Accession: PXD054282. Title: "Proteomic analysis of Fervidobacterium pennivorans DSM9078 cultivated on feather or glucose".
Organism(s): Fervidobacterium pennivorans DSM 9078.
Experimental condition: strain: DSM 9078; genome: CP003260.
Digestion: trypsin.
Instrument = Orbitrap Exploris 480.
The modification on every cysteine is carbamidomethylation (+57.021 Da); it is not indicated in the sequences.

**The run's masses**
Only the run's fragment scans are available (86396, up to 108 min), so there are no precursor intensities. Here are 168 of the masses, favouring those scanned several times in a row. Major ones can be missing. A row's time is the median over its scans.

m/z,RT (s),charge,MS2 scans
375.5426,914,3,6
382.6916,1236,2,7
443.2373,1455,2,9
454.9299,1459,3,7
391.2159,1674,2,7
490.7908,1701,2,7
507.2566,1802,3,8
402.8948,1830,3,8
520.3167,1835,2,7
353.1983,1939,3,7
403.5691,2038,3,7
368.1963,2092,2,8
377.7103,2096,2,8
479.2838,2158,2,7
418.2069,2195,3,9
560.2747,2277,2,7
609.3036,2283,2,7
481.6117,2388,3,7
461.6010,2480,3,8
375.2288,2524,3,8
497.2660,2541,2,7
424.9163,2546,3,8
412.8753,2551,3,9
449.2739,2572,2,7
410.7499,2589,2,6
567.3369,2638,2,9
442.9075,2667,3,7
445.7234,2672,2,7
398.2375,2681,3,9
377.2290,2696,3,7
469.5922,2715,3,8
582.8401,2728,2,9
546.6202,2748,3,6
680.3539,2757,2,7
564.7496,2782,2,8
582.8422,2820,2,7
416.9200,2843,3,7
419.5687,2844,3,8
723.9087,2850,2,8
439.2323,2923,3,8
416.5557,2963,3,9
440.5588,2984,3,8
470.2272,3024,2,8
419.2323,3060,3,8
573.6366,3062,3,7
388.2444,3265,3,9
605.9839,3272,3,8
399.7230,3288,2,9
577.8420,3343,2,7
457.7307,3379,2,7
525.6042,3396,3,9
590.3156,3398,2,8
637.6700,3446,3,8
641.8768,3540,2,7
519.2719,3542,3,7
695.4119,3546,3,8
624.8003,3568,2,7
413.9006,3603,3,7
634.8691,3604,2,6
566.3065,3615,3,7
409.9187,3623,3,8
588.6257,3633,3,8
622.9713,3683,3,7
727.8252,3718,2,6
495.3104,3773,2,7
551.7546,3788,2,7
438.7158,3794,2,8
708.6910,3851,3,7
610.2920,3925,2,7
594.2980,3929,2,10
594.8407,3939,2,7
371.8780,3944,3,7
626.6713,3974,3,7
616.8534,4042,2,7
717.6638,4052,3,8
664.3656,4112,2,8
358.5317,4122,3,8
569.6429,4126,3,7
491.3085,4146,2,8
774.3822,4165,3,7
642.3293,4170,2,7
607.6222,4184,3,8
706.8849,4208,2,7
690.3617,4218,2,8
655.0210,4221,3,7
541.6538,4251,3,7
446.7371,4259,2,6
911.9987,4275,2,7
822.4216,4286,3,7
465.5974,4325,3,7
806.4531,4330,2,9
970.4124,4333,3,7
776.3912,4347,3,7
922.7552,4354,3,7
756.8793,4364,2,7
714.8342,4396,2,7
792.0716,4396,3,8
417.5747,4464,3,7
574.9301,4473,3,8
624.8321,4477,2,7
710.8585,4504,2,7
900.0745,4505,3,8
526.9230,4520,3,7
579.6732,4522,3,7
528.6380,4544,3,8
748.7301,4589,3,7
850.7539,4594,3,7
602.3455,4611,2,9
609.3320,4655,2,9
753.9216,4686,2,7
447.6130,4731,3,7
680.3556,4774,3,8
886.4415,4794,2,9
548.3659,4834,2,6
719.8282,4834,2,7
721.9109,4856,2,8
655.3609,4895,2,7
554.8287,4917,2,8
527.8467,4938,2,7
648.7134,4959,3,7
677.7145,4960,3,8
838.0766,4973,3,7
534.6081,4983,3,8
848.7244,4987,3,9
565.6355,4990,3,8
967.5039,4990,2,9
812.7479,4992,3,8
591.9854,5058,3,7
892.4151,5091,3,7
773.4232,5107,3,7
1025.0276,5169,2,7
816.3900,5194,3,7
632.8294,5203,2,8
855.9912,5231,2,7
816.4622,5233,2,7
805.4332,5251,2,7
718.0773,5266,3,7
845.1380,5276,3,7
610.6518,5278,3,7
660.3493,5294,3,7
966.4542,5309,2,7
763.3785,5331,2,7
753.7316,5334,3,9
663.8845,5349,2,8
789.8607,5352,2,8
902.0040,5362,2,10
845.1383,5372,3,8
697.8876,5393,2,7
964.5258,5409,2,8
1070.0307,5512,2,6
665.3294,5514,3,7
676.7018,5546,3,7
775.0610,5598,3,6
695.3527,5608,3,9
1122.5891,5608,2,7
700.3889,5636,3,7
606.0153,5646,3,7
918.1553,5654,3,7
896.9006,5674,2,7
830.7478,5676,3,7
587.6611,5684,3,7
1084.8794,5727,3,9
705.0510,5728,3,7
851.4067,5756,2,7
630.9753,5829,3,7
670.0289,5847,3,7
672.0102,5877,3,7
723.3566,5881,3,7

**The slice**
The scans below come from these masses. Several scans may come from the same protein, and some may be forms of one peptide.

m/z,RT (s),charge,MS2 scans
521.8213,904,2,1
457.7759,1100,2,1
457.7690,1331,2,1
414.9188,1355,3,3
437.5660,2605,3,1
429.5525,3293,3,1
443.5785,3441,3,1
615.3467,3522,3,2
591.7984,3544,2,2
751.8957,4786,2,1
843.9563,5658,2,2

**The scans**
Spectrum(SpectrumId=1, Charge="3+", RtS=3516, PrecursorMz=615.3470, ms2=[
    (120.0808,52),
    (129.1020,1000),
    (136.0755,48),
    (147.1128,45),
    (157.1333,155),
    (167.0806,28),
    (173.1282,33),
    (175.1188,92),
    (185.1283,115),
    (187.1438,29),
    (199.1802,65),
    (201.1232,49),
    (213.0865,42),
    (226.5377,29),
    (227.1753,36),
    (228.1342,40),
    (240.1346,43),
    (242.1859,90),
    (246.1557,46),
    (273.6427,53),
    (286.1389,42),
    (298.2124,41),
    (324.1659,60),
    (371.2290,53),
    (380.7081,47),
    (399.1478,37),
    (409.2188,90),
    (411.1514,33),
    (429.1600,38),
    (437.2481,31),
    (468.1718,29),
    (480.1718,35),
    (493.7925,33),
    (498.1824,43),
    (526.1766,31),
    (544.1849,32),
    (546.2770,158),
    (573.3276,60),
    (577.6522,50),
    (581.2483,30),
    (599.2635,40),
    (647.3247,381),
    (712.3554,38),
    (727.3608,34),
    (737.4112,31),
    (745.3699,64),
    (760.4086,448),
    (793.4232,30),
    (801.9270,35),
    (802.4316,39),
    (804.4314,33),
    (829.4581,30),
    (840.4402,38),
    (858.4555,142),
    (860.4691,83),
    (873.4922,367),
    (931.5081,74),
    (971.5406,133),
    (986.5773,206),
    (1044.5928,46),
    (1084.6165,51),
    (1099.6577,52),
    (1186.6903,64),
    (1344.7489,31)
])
Assignment: LKEEGTSLLIITHYAR
ID confidence: secure
Runners-up: none
Peak identities:
760.4086 → y6
647.3247 → y5
873.4922 → y7
986.5773 → y8
546.2770 → y4
858.4555 → b8
971.5406 → b9
175.1188 → y1
409.2188 → y3
242.1859 → b2
199.1802 → int(LL-28)
745.3699 → b7
1186.6903 → y10
324.1659 → y5^2+
371.2290 → b3
273.6427 → y4^2+
1099.6577 → y9
1084.6165 → b10
577.6522 → y15^3+
201.1232 → int(SL)
136.0755 → Imm-Y
380.7081 → y6^2+
246.1557 → y2
802.4316 → y14^2+ M+1
840.4402 → b8-18
227.1753 → int(LL)
801.9270 → y14^2+
727.3608 → b7-18
173.1282 → int(SL-28)
493.7925 → y8^2+
437.2481 → y7^2+
737.4112 → y13^2+

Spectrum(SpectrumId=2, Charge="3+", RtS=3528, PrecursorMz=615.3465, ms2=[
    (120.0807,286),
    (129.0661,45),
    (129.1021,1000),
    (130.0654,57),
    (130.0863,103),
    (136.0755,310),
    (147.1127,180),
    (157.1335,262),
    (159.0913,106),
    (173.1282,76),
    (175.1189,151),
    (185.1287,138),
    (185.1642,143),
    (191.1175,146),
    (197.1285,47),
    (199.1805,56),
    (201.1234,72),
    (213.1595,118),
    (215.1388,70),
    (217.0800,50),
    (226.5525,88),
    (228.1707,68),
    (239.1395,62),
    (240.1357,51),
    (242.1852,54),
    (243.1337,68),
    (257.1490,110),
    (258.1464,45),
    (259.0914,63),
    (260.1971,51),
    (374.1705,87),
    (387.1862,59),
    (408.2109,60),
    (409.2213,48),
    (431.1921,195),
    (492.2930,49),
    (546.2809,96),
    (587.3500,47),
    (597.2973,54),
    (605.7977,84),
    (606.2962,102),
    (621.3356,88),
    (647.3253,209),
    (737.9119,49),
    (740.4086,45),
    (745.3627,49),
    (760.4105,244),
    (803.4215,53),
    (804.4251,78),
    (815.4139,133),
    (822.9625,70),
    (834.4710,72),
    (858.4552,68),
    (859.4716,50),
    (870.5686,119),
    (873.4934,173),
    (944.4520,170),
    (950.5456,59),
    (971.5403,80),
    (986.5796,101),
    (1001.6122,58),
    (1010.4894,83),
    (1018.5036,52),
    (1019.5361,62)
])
The same precursor as scan 1 and at about the same time. The peaks in common include that scan's b9, y1, y3, y4, y5, y6, y7 and y8.
Assignment: LKEEGTSLLIITHYAR
ID confidence: secure
Runners-up: none
Peak identities:
136.0755 → Imm-Y
760.4105 → y6
647.3253 → y5
873.4934 → y7
175.1189 → y1
986.5796 → y8
546.2809 → y4
971.5403 → b9
858.4552 → b8
387.1862 → int(KEE)
242.1852 → b2
409.2213 → y3

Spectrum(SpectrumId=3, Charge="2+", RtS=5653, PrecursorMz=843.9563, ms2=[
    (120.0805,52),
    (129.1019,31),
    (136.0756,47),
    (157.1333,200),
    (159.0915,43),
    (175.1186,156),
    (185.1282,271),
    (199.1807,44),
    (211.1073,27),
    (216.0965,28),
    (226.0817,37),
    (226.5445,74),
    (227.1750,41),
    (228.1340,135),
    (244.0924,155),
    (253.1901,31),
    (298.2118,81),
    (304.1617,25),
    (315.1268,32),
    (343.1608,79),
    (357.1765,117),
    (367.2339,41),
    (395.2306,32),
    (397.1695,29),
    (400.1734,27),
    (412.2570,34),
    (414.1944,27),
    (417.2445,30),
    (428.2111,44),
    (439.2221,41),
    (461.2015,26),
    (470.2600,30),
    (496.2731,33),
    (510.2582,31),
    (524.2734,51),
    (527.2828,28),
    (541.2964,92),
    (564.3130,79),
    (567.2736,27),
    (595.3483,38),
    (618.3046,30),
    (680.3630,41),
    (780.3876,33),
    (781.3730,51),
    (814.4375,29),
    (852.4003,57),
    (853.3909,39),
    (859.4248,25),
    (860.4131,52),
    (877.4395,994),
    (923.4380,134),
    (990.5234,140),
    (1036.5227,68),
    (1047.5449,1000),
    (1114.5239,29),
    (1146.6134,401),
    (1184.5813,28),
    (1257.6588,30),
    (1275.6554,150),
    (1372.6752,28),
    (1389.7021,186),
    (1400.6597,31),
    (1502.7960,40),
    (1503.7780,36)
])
Assignment: ALLNEVGLPSEFLER
ID confidence: secure
Runners-up: none
Peak identities:
1047.5449 → y9
877.4395 → y7
1146.6134 → y10
185.1282 → b2
157.1333 → a2
1389.7021 → y12
175.1186 → y1
244.0924 → int(NE)
1275.6554 → y11
990.5234 → y8
228.1340 → int(LN)
357.1765 → int(LNE)
541.2964 → b5
298.2118 → b3
343.1608 → int(NEV)
564.3130 → y4
120.0805 → Imm-F
860.4131 → y7-17
524.2734 → y9^2+
199.1807 → int(LL-28)
367.2339 → int(VGLP)
680.3630 → b7-17
227.1750 → int(LL)
439.2221 → y7^2+
226.0817 → int(NE-18)
412.2570 → b4
780.3876 → y6
395.2306 → b4-17
417.2445 → y3
470.2600 → int(LLNE)
216.0965 → int(NE-28)
1372.6752 → y12-17
461.2015 → int(PSEF)
304.1617 → y2
859.4248 → y7-18

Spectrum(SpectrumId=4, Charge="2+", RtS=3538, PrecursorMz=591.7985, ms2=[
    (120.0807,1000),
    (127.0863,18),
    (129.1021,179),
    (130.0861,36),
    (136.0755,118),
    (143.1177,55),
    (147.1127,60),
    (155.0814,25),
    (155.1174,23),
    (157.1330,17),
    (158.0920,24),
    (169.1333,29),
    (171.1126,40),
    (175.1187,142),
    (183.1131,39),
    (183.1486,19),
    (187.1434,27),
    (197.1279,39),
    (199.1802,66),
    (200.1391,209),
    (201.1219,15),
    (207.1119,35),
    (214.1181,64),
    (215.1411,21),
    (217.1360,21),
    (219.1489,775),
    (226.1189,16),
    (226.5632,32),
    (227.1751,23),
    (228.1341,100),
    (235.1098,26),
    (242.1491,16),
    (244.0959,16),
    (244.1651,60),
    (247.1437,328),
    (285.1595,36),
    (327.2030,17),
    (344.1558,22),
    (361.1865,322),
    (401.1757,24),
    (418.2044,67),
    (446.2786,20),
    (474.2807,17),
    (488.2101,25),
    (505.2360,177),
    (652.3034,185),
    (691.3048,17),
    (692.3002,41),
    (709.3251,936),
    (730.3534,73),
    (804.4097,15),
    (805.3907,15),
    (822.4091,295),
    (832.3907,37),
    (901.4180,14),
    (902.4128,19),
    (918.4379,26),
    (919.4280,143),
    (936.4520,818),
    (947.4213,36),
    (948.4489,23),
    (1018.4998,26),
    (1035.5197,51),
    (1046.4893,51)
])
Assignment: FVNLGFSGGER
ID confidence: secure
Runners-up: none
Peak identities:
120.0807 → Imm-F
709.3251 → y7
936.4520 → y9
219.1489 → a2
247.1437 → b2
361.1865 → b3
822.4091 → b8
200.1391 → int(NL-28)
652.3034 → y6
505.2360 → y5
919.4280 → y9-17
175.1187 → y1
228.1341 → int(NL)
418.2044 → y4
214.1181 → int(VN)
143.1177 → int(LG-28)
1035.5197 → y10
692.3002 → y7-17
171.1126 → int(LG)
1018.4998 → y10-17
918.4379 → y9-18
488.2101 → y5-17
158.0920 → y1-17
401.1757 → y4-17
344.1558 → b3-17
327.2030 → int(VNL)
805.3907 → b8-17
804.4097 → b8-18

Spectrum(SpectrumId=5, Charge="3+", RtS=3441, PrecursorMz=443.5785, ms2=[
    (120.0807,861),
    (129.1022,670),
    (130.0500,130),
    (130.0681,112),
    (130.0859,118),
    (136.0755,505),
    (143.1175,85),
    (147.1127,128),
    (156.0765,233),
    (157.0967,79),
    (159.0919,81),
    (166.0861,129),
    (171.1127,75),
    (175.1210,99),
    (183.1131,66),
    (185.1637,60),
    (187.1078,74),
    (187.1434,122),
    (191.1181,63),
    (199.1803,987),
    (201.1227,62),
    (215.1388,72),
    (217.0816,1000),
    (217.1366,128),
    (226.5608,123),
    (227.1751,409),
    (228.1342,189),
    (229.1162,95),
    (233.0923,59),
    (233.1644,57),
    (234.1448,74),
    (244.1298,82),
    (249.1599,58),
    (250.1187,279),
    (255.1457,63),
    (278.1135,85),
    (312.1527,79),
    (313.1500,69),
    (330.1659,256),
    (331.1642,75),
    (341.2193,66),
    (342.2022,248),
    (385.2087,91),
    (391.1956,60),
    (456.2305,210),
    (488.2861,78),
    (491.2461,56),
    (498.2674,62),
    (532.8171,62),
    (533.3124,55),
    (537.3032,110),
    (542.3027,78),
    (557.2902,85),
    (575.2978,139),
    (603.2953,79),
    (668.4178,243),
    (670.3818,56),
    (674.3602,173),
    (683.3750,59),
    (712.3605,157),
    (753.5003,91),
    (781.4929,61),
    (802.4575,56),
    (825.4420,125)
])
Assignment: ILNYLDVDKVH
ID confidence: probable
Runners-up: none
Peak identities:
199.1803 → a2
136.0755 → Imm-Y
227.1751 → b2
156.0765 → y1
712.3605 → y6
825.4420 → y7
341.2193 → b3
255.1457 → y2
498.2674 → y4
391.1956 → int(LNY)
491.2461 → int(YLDV)

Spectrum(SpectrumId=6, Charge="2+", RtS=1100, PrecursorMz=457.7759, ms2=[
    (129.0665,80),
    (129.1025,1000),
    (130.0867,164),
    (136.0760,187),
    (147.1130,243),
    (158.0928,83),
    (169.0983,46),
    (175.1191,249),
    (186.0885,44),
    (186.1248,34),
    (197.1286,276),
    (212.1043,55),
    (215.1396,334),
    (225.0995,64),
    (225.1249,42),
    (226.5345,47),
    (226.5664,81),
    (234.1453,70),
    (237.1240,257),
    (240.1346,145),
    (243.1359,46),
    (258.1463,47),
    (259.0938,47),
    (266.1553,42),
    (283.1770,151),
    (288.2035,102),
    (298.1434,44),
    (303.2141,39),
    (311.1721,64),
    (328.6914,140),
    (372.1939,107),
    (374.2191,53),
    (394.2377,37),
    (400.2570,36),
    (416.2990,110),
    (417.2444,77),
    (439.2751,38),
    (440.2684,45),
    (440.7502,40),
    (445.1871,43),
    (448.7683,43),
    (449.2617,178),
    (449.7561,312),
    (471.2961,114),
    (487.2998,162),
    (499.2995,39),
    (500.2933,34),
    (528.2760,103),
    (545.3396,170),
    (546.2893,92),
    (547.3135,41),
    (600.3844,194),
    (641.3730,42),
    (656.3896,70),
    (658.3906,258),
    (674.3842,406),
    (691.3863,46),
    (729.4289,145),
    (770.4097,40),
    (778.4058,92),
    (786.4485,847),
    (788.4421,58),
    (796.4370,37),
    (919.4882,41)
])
Assignment: KGEILQAR
ID confidence: secure
Runners-up: none
Peak identities:
786.4485 → y7
175.1191 → y1
600.3844 → y5
449.2617 → precursor-17^2+
487.2998 → y4
729.4289 → y6
158.0928 → y1-17
374.2191 → y3
169.0983 → b2-17
298.1434 → b3-17
448.7683 → precursor-18^2+
186.1248 → b2

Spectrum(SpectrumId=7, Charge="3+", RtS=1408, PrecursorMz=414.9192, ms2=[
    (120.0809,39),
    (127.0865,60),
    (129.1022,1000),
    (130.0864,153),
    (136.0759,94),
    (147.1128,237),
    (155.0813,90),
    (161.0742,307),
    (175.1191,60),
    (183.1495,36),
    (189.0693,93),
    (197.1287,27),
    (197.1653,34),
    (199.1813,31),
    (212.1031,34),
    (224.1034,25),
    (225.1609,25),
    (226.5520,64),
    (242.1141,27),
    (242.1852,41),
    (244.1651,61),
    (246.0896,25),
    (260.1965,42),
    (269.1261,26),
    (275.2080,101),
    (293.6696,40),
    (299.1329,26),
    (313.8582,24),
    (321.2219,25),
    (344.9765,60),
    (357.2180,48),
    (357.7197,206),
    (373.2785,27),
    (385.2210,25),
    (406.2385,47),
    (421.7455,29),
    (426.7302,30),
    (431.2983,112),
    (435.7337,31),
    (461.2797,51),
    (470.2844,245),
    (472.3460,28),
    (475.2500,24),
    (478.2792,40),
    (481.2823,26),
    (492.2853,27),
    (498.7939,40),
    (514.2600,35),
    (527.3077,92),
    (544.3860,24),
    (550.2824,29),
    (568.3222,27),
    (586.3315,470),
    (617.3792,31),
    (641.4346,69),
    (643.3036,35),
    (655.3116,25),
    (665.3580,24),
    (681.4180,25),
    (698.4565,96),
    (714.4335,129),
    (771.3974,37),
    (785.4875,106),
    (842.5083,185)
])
Assignment: LRDEEKVILK
ID confidence: secure
Runners-up: none
Peak identities:
129.1022 → y1-18
147.1128 → y1
130.0864 → y1-17
127.0865 → b2-17^2+
357.2180 → a3
260.1965 → y2
242.1852 → y2-18
478.2792 → y8-18^2+
771.3974 → b6
643.3036 → b5
514.2600 → b4
435.7337 → b7^2+
426.7302 → b7-18^2+
472.3460 → y4
492.2853 → b8^2+
373.2785 → y3
385.2210 → b3

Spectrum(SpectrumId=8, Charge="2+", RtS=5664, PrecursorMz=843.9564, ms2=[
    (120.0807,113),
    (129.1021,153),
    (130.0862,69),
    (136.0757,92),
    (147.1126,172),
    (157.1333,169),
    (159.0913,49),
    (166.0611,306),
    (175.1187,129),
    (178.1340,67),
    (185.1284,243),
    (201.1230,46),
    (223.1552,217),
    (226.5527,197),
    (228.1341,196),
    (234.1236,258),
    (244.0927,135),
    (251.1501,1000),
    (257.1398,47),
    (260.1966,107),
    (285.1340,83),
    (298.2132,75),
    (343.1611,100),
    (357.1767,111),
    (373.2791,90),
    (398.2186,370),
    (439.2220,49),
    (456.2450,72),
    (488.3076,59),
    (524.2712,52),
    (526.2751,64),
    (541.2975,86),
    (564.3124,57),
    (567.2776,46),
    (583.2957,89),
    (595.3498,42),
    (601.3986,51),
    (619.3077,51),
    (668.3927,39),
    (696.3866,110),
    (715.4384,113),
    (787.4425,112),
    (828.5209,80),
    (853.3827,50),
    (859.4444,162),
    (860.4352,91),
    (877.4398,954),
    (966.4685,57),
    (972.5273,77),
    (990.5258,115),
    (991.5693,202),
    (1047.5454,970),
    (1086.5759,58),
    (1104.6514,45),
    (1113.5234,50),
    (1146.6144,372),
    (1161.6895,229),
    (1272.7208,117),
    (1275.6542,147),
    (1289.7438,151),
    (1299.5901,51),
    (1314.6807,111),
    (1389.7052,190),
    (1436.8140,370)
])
Same precursor as scan 3 and at about the same time. Shared peaks include scan 3's y7, y7^2+, y8, y9, y9^2+, y10, y11 and y12.
Assignment: ALLNEVGLPSEFLER
ID confidence: secure
Runners-up: none
Peak identities:
1047.5454 → y9
877.4398 → y7
1146.6144 → y10
185.1284 → b2
1389.7052 → y12
157.1333 → a2
1275.6542 → y11
175.1187 → y1
990.5258 → y8
120.0807 → Imm-F
357.1767 → int(LNE)
343.1611 → int(NEV)
541.2975 → b5
298.2132 → b3
456.2450 → int(LNEV)
564.3124 → y4
524.2712 → y9^2+
439.2220 → y7^2+
Probably mixed in: WTVDAFLNSSFEGGR (2+, m/z 843.40): y8 853.3827, y9 966.4685, y10 1113.5234, y12 1299.5901

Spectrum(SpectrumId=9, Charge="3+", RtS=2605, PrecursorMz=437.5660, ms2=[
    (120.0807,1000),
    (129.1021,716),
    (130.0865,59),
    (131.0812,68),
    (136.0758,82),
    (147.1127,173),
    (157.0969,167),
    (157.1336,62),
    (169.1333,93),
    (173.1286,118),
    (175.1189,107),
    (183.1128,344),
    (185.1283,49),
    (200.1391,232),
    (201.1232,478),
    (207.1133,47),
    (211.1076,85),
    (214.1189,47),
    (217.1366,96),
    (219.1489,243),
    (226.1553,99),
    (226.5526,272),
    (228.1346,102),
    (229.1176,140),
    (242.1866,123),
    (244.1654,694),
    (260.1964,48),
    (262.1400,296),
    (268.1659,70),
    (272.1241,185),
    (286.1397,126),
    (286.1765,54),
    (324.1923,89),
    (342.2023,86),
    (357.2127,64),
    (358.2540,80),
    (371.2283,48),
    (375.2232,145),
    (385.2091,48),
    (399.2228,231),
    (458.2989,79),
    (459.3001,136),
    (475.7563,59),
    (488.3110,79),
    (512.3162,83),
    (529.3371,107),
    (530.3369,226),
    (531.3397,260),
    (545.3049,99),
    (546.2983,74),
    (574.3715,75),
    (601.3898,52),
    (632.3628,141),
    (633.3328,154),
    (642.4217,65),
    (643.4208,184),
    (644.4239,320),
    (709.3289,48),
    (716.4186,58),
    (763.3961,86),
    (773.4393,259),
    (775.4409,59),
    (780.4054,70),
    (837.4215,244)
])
Against scan 4, this peptide measures about 128.09 Da heavier. Moved by the same mass: scan 4's y4 to 546.2983 (y5 here), y5 to 633.3328 (y6 here), y6 to 780.4054 (y7 here), y7 to 837.4215 (y8 here).
Assignment: FVNLGFSGGERK
ID confidence: secure
Runners-up: none
Peak identities:
120.0807 → Imm-F
129.1021 → y1-18
837.4215 → y8
219.1489 → a2
147.1127 → y1
633.3328 → y6
546.2983 → y5
780.4054 → y7
130.0865 → y1-17
475.7563 → y9^2+

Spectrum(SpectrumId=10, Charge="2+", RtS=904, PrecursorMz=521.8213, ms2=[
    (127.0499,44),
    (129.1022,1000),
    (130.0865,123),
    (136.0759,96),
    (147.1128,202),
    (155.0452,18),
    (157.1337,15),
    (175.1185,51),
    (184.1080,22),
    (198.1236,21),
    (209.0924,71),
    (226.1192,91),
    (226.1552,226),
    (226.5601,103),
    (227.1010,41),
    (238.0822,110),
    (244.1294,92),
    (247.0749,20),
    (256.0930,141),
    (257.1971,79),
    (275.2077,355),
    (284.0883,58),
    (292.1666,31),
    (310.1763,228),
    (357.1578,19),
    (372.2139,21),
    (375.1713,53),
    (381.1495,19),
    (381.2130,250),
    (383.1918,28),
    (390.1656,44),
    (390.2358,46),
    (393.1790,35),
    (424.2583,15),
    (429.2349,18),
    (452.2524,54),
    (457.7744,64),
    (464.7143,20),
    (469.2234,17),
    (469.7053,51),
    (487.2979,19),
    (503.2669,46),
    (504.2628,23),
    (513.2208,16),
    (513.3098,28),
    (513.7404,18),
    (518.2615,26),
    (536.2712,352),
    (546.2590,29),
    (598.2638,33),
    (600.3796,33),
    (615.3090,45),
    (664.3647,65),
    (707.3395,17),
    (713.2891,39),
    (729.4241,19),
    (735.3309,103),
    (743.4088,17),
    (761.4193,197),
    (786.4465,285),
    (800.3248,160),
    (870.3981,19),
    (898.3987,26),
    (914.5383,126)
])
Relative to scan 6, this peptide measures about 128.09 Da heavier. The peaks in common include that scan's y1, y4, y5, y6 and y7.
Assignment: KKGEILQAR
ID confidence: probable
Runners-up: none
Peak identities:
786.4465 → y7
914.5383 → y8
257.1971 → b2
457.7744 → y8^2+
175.1185 → y1
600.3796 → y5
513.3098 → precursor-17^2+
729.4241 → y6
487.2979 → y4
Probably mixed in: NKSDEYMR (2+, m/z 521.73): y3 469.2234, y4 598.2638, y5 713.2891, y6 800.3248

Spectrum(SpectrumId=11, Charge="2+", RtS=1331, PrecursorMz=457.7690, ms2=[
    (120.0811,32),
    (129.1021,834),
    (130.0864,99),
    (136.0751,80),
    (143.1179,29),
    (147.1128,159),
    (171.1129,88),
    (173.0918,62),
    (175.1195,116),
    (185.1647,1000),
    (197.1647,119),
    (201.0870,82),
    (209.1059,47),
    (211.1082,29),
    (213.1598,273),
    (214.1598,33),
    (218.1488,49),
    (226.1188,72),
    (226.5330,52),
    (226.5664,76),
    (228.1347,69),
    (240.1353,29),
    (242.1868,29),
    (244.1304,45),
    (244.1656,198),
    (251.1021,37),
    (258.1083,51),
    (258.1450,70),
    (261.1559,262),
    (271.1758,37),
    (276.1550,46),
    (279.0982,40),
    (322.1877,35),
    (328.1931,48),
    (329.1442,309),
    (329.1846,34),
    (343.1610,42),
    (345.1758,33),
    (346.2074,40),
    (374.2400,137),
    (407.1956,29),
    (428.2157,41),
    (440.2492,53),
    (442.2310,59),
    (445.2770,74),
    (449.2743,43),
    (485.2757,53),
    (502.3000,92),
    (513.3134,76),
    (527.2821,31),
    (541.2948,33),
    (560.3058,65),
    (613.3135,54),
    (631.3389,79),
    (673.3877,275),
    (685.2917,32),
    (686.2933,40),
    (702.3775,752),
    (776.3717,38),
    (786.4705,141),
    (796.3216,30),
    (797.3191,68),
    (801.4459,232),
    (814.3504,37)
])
Assignment: IVAEQINK
ID confidence: secure
Runners-up: none
Peak identities:
185.1647 → a2
129.1021 → y1-18
702.3775 → y6
329.1442 → int(AEQ)
213.1598 → b2
261.1559 → y2
801.4459 → y7
147.1128 → y1
374.2400 → y3
130.0864 → y1-17
502.3000 → y4
171.1129 → int(VA)
201.0870 → int(AE)
631.3389 → y5
228.1347 → int(IN)
173.0918 → int(AE-28)
442.2310 → int(AEQI)
485.2757 → y4-17
258.1083 → int(EQ)
244.1304 → y2-17
428.2157 → int(VAEQ)
541.2948 → b5
143.1179 → int(VA-28)
Probably mixed in: KILDVQAK (2+, m/z 457.79): y2 218.1488, b2 242.1868, y3 346.2074, y4 445.2770, y5 560.3058, y6 673.3877, y7 786.4705

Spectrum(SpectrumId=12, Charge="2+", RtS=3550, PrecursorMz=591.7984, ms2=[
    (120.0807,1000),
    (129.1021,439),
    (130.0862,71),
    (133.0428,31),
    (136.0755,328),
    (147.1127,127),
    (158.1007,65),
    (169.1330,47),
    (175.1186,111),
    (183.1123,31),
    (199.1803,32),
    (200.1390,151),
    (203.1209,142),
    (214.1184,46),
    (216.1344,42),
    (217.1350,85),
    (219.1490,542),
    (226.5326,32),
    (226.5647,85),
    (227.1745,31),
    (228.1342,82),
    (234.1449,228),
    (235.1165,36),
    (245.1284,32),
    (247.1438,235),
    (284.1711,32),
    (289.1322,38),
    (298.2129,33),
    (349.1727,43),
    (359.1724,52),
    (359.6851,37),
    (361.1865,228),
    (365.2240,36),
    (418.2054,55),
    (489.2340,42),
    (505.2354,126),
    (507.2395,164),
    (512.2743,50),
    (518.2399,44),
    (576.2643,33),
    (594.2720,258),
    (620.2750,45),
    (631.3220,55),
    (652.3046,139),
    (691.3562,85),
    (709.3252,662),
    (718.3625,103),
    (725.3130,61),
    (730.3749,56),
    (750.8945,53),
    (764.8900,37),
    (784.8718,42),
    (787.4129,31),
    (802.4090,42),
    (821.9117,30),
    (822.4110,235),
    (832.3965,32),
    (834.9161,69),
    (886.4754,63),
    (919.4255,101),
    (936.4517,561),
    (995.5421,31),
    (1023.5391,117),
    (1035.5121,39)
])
The same precursor as scan 4 and at about the same time. Shared peaks include that scan's b8, y1, y4, y5, y6, y7, y9 and y10.
Assignment: FVNLGFSGGER
ID confidence: secure
Runners-up: none
Peak identities:
120.0807 → Imm-F
709.3252 → y7
936.4517 → y9
219.1490 → a2
822.4110 → b8
247.1438 → b2
361.1865 → b3
200.1390 → int(NL-28)
652.3046 → y6
505.2354 → y5
175.1186 → y1
919.4255 → y9-17
228.1342 → int(NL)
418.2054 → y4
214.1184 → int(VN)
1035.5121 → y10

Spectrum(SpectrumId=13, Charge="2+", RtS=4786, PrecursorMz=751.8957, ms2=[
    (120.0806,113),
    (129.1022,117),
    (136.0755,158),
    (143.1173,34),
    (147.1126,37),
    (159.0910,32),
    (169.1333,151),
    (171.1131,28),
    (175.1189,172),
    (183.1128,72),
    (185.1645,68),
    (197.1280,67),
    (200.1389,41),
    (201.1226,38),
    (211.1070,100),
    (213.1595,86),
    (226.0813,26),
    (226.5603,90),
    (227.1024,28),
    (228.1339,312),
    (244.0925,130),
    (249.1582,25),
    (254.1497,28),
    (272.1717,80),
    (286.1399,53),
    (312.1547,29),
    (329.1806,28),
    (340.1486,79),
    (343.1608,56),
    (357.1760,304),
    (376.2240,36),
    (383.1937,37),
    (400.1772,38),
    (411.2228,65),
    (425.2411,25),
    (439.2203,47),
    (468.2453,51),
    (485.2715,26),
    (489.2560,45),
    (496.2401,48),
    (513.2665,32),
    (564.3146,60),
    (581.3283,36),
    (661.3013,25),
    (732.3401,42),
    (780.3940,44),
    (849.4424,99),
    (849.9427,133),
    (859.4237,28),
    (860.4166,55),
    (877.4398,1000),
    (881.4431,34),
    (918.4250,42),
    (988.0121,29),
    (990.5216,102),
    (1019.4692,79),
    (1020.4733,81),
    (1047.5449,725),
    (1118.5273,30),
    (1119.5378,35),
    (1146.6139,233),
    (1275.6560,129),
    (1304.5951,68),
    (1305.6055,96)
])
Compared with scan 3, this peptide measures about 184.12 Da lighter. Recurring here: that scan's y4, y6, y7, y7^2+, y8, y9, y10 and y11. Shifted by that mass: that scan's b4 to 228.1339 (b2 here), b5 to 357.1760 (b3 here).
Assignment: LNEVGLPSEFLER
ID confidence: secure
Runners-up: none
Peak identities:
877.4398 → y7
1047.5449 → y9
228.1339 → b2
357.1760 → b3
1146.6139 → y10
175.1189 → y1
244.0925 → int(NE)
1275.6560 → y11
120.0806 → Imm-F
990.5216 → y8
211.1070 → b2-17
340.1486 → b3-17
564.3146 → y4
343.1608 → int(NEV)
860.4166 → y7-17
286.1399 → int(EVG)
496.2401 → b5-17
439.2203 → y7^2+
780.3940 → y6
200.1389 → a2
143.1173 → int(GL-28)
513.2665 → b5
329.1806 → a3
859.4237 → y7-18
171.1131 → int(GL)
226.0813 → int(NE-18)
485.2715 → a5

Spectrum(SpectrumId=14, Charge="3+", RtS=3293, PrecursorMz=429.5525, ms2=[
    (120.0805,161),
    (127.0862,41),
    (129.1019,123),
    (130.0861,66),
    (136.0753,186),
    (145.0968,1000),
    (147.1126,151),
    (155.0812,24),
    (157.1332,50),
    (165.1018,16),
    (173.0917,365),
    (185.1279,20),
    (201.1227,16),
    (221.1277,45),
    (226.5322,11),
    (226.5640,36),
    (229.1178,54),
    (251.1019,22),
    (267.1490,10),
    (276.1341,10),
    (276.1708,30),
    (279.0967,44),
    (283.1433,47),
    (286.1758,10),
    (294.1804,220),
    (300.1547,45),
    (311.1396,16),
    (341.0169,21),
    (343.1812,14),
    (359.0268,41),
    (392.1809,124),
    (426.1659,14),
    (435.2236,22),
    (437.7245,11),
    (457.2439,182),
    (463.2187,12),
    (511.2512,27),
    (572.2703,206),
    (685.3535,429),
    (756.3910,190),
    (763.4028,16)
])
Assignment: TFFQLDKEMK
ID confidence: outside chance
Runners-up: none
Peak identities:
120.0805 → Imm-F
147.1126 → y1
129.1019 → y1-18
130.0861 → y1-17
221.1277 → a2
511.2512 → y8-17^2+
763.4028 → y6
437.7245 → y7-17^2+
Probably mixed in: TALDYFK (2+, m/z 429.22): b2 173.0917, b3 286.1758, y2 294.1804, y3 457.2439, y4 572.2703, y5 685.3535, y6 756.3910

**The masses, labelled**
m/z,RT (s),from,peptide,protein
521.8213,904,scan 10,KKGEILQAR,FeS assembly ATPase SufC (H9UDZ8)
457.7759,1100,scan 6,KGEILQAR,FeS assembly ATPase SufC (H9UDZ8)
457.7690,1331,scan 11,IVAEQINK,FeS assembly ATPase SufC (H9UDZ8)
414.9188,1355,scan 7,LRDEEKVILK,FeS assembly ATPase SufC (H9UDZ8)
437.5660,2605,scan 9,FVNLGFSGGERK,FeS assembly ATPase SufC (H9UDZ8)
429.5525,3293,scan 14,TFFQLDKEMK (only a guess),"FeS assembly ATPase SufC (H9UDZ8), if the peptide is right"
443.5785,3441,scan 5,ILNYLDVDKVH,FeS assembly ATPase SufC (H9UDZ8)
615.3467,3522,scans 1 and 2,LKEEGTSLLIITHYAR,FeS assembly ATPase SufC (H9UDZ8)
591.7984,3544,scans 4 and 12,FVNLGFSGGER,FeS assembly ATPase SufC (H9UDZ8)
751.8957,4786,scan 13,LNEVGLPSEFLER,FeS assembly ATPase SufC (H9UDZ8)
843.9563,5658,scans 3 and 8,ALLNEVGLPSEFLER,FeS assembly ATPase SufC (H9UDZ8)

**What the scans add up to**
- Scans 1, 2, 3, 4, 5, 6, 7, 8, 9, 10, 11, 12 and 13: 10 peptides of FeS assembly ATPase SufC (Ferpe_1683, H9UDZ8). These scans cover residues 12-21, 125-159 and 182-216 of its 253 residues. Scan 14 may belong here too.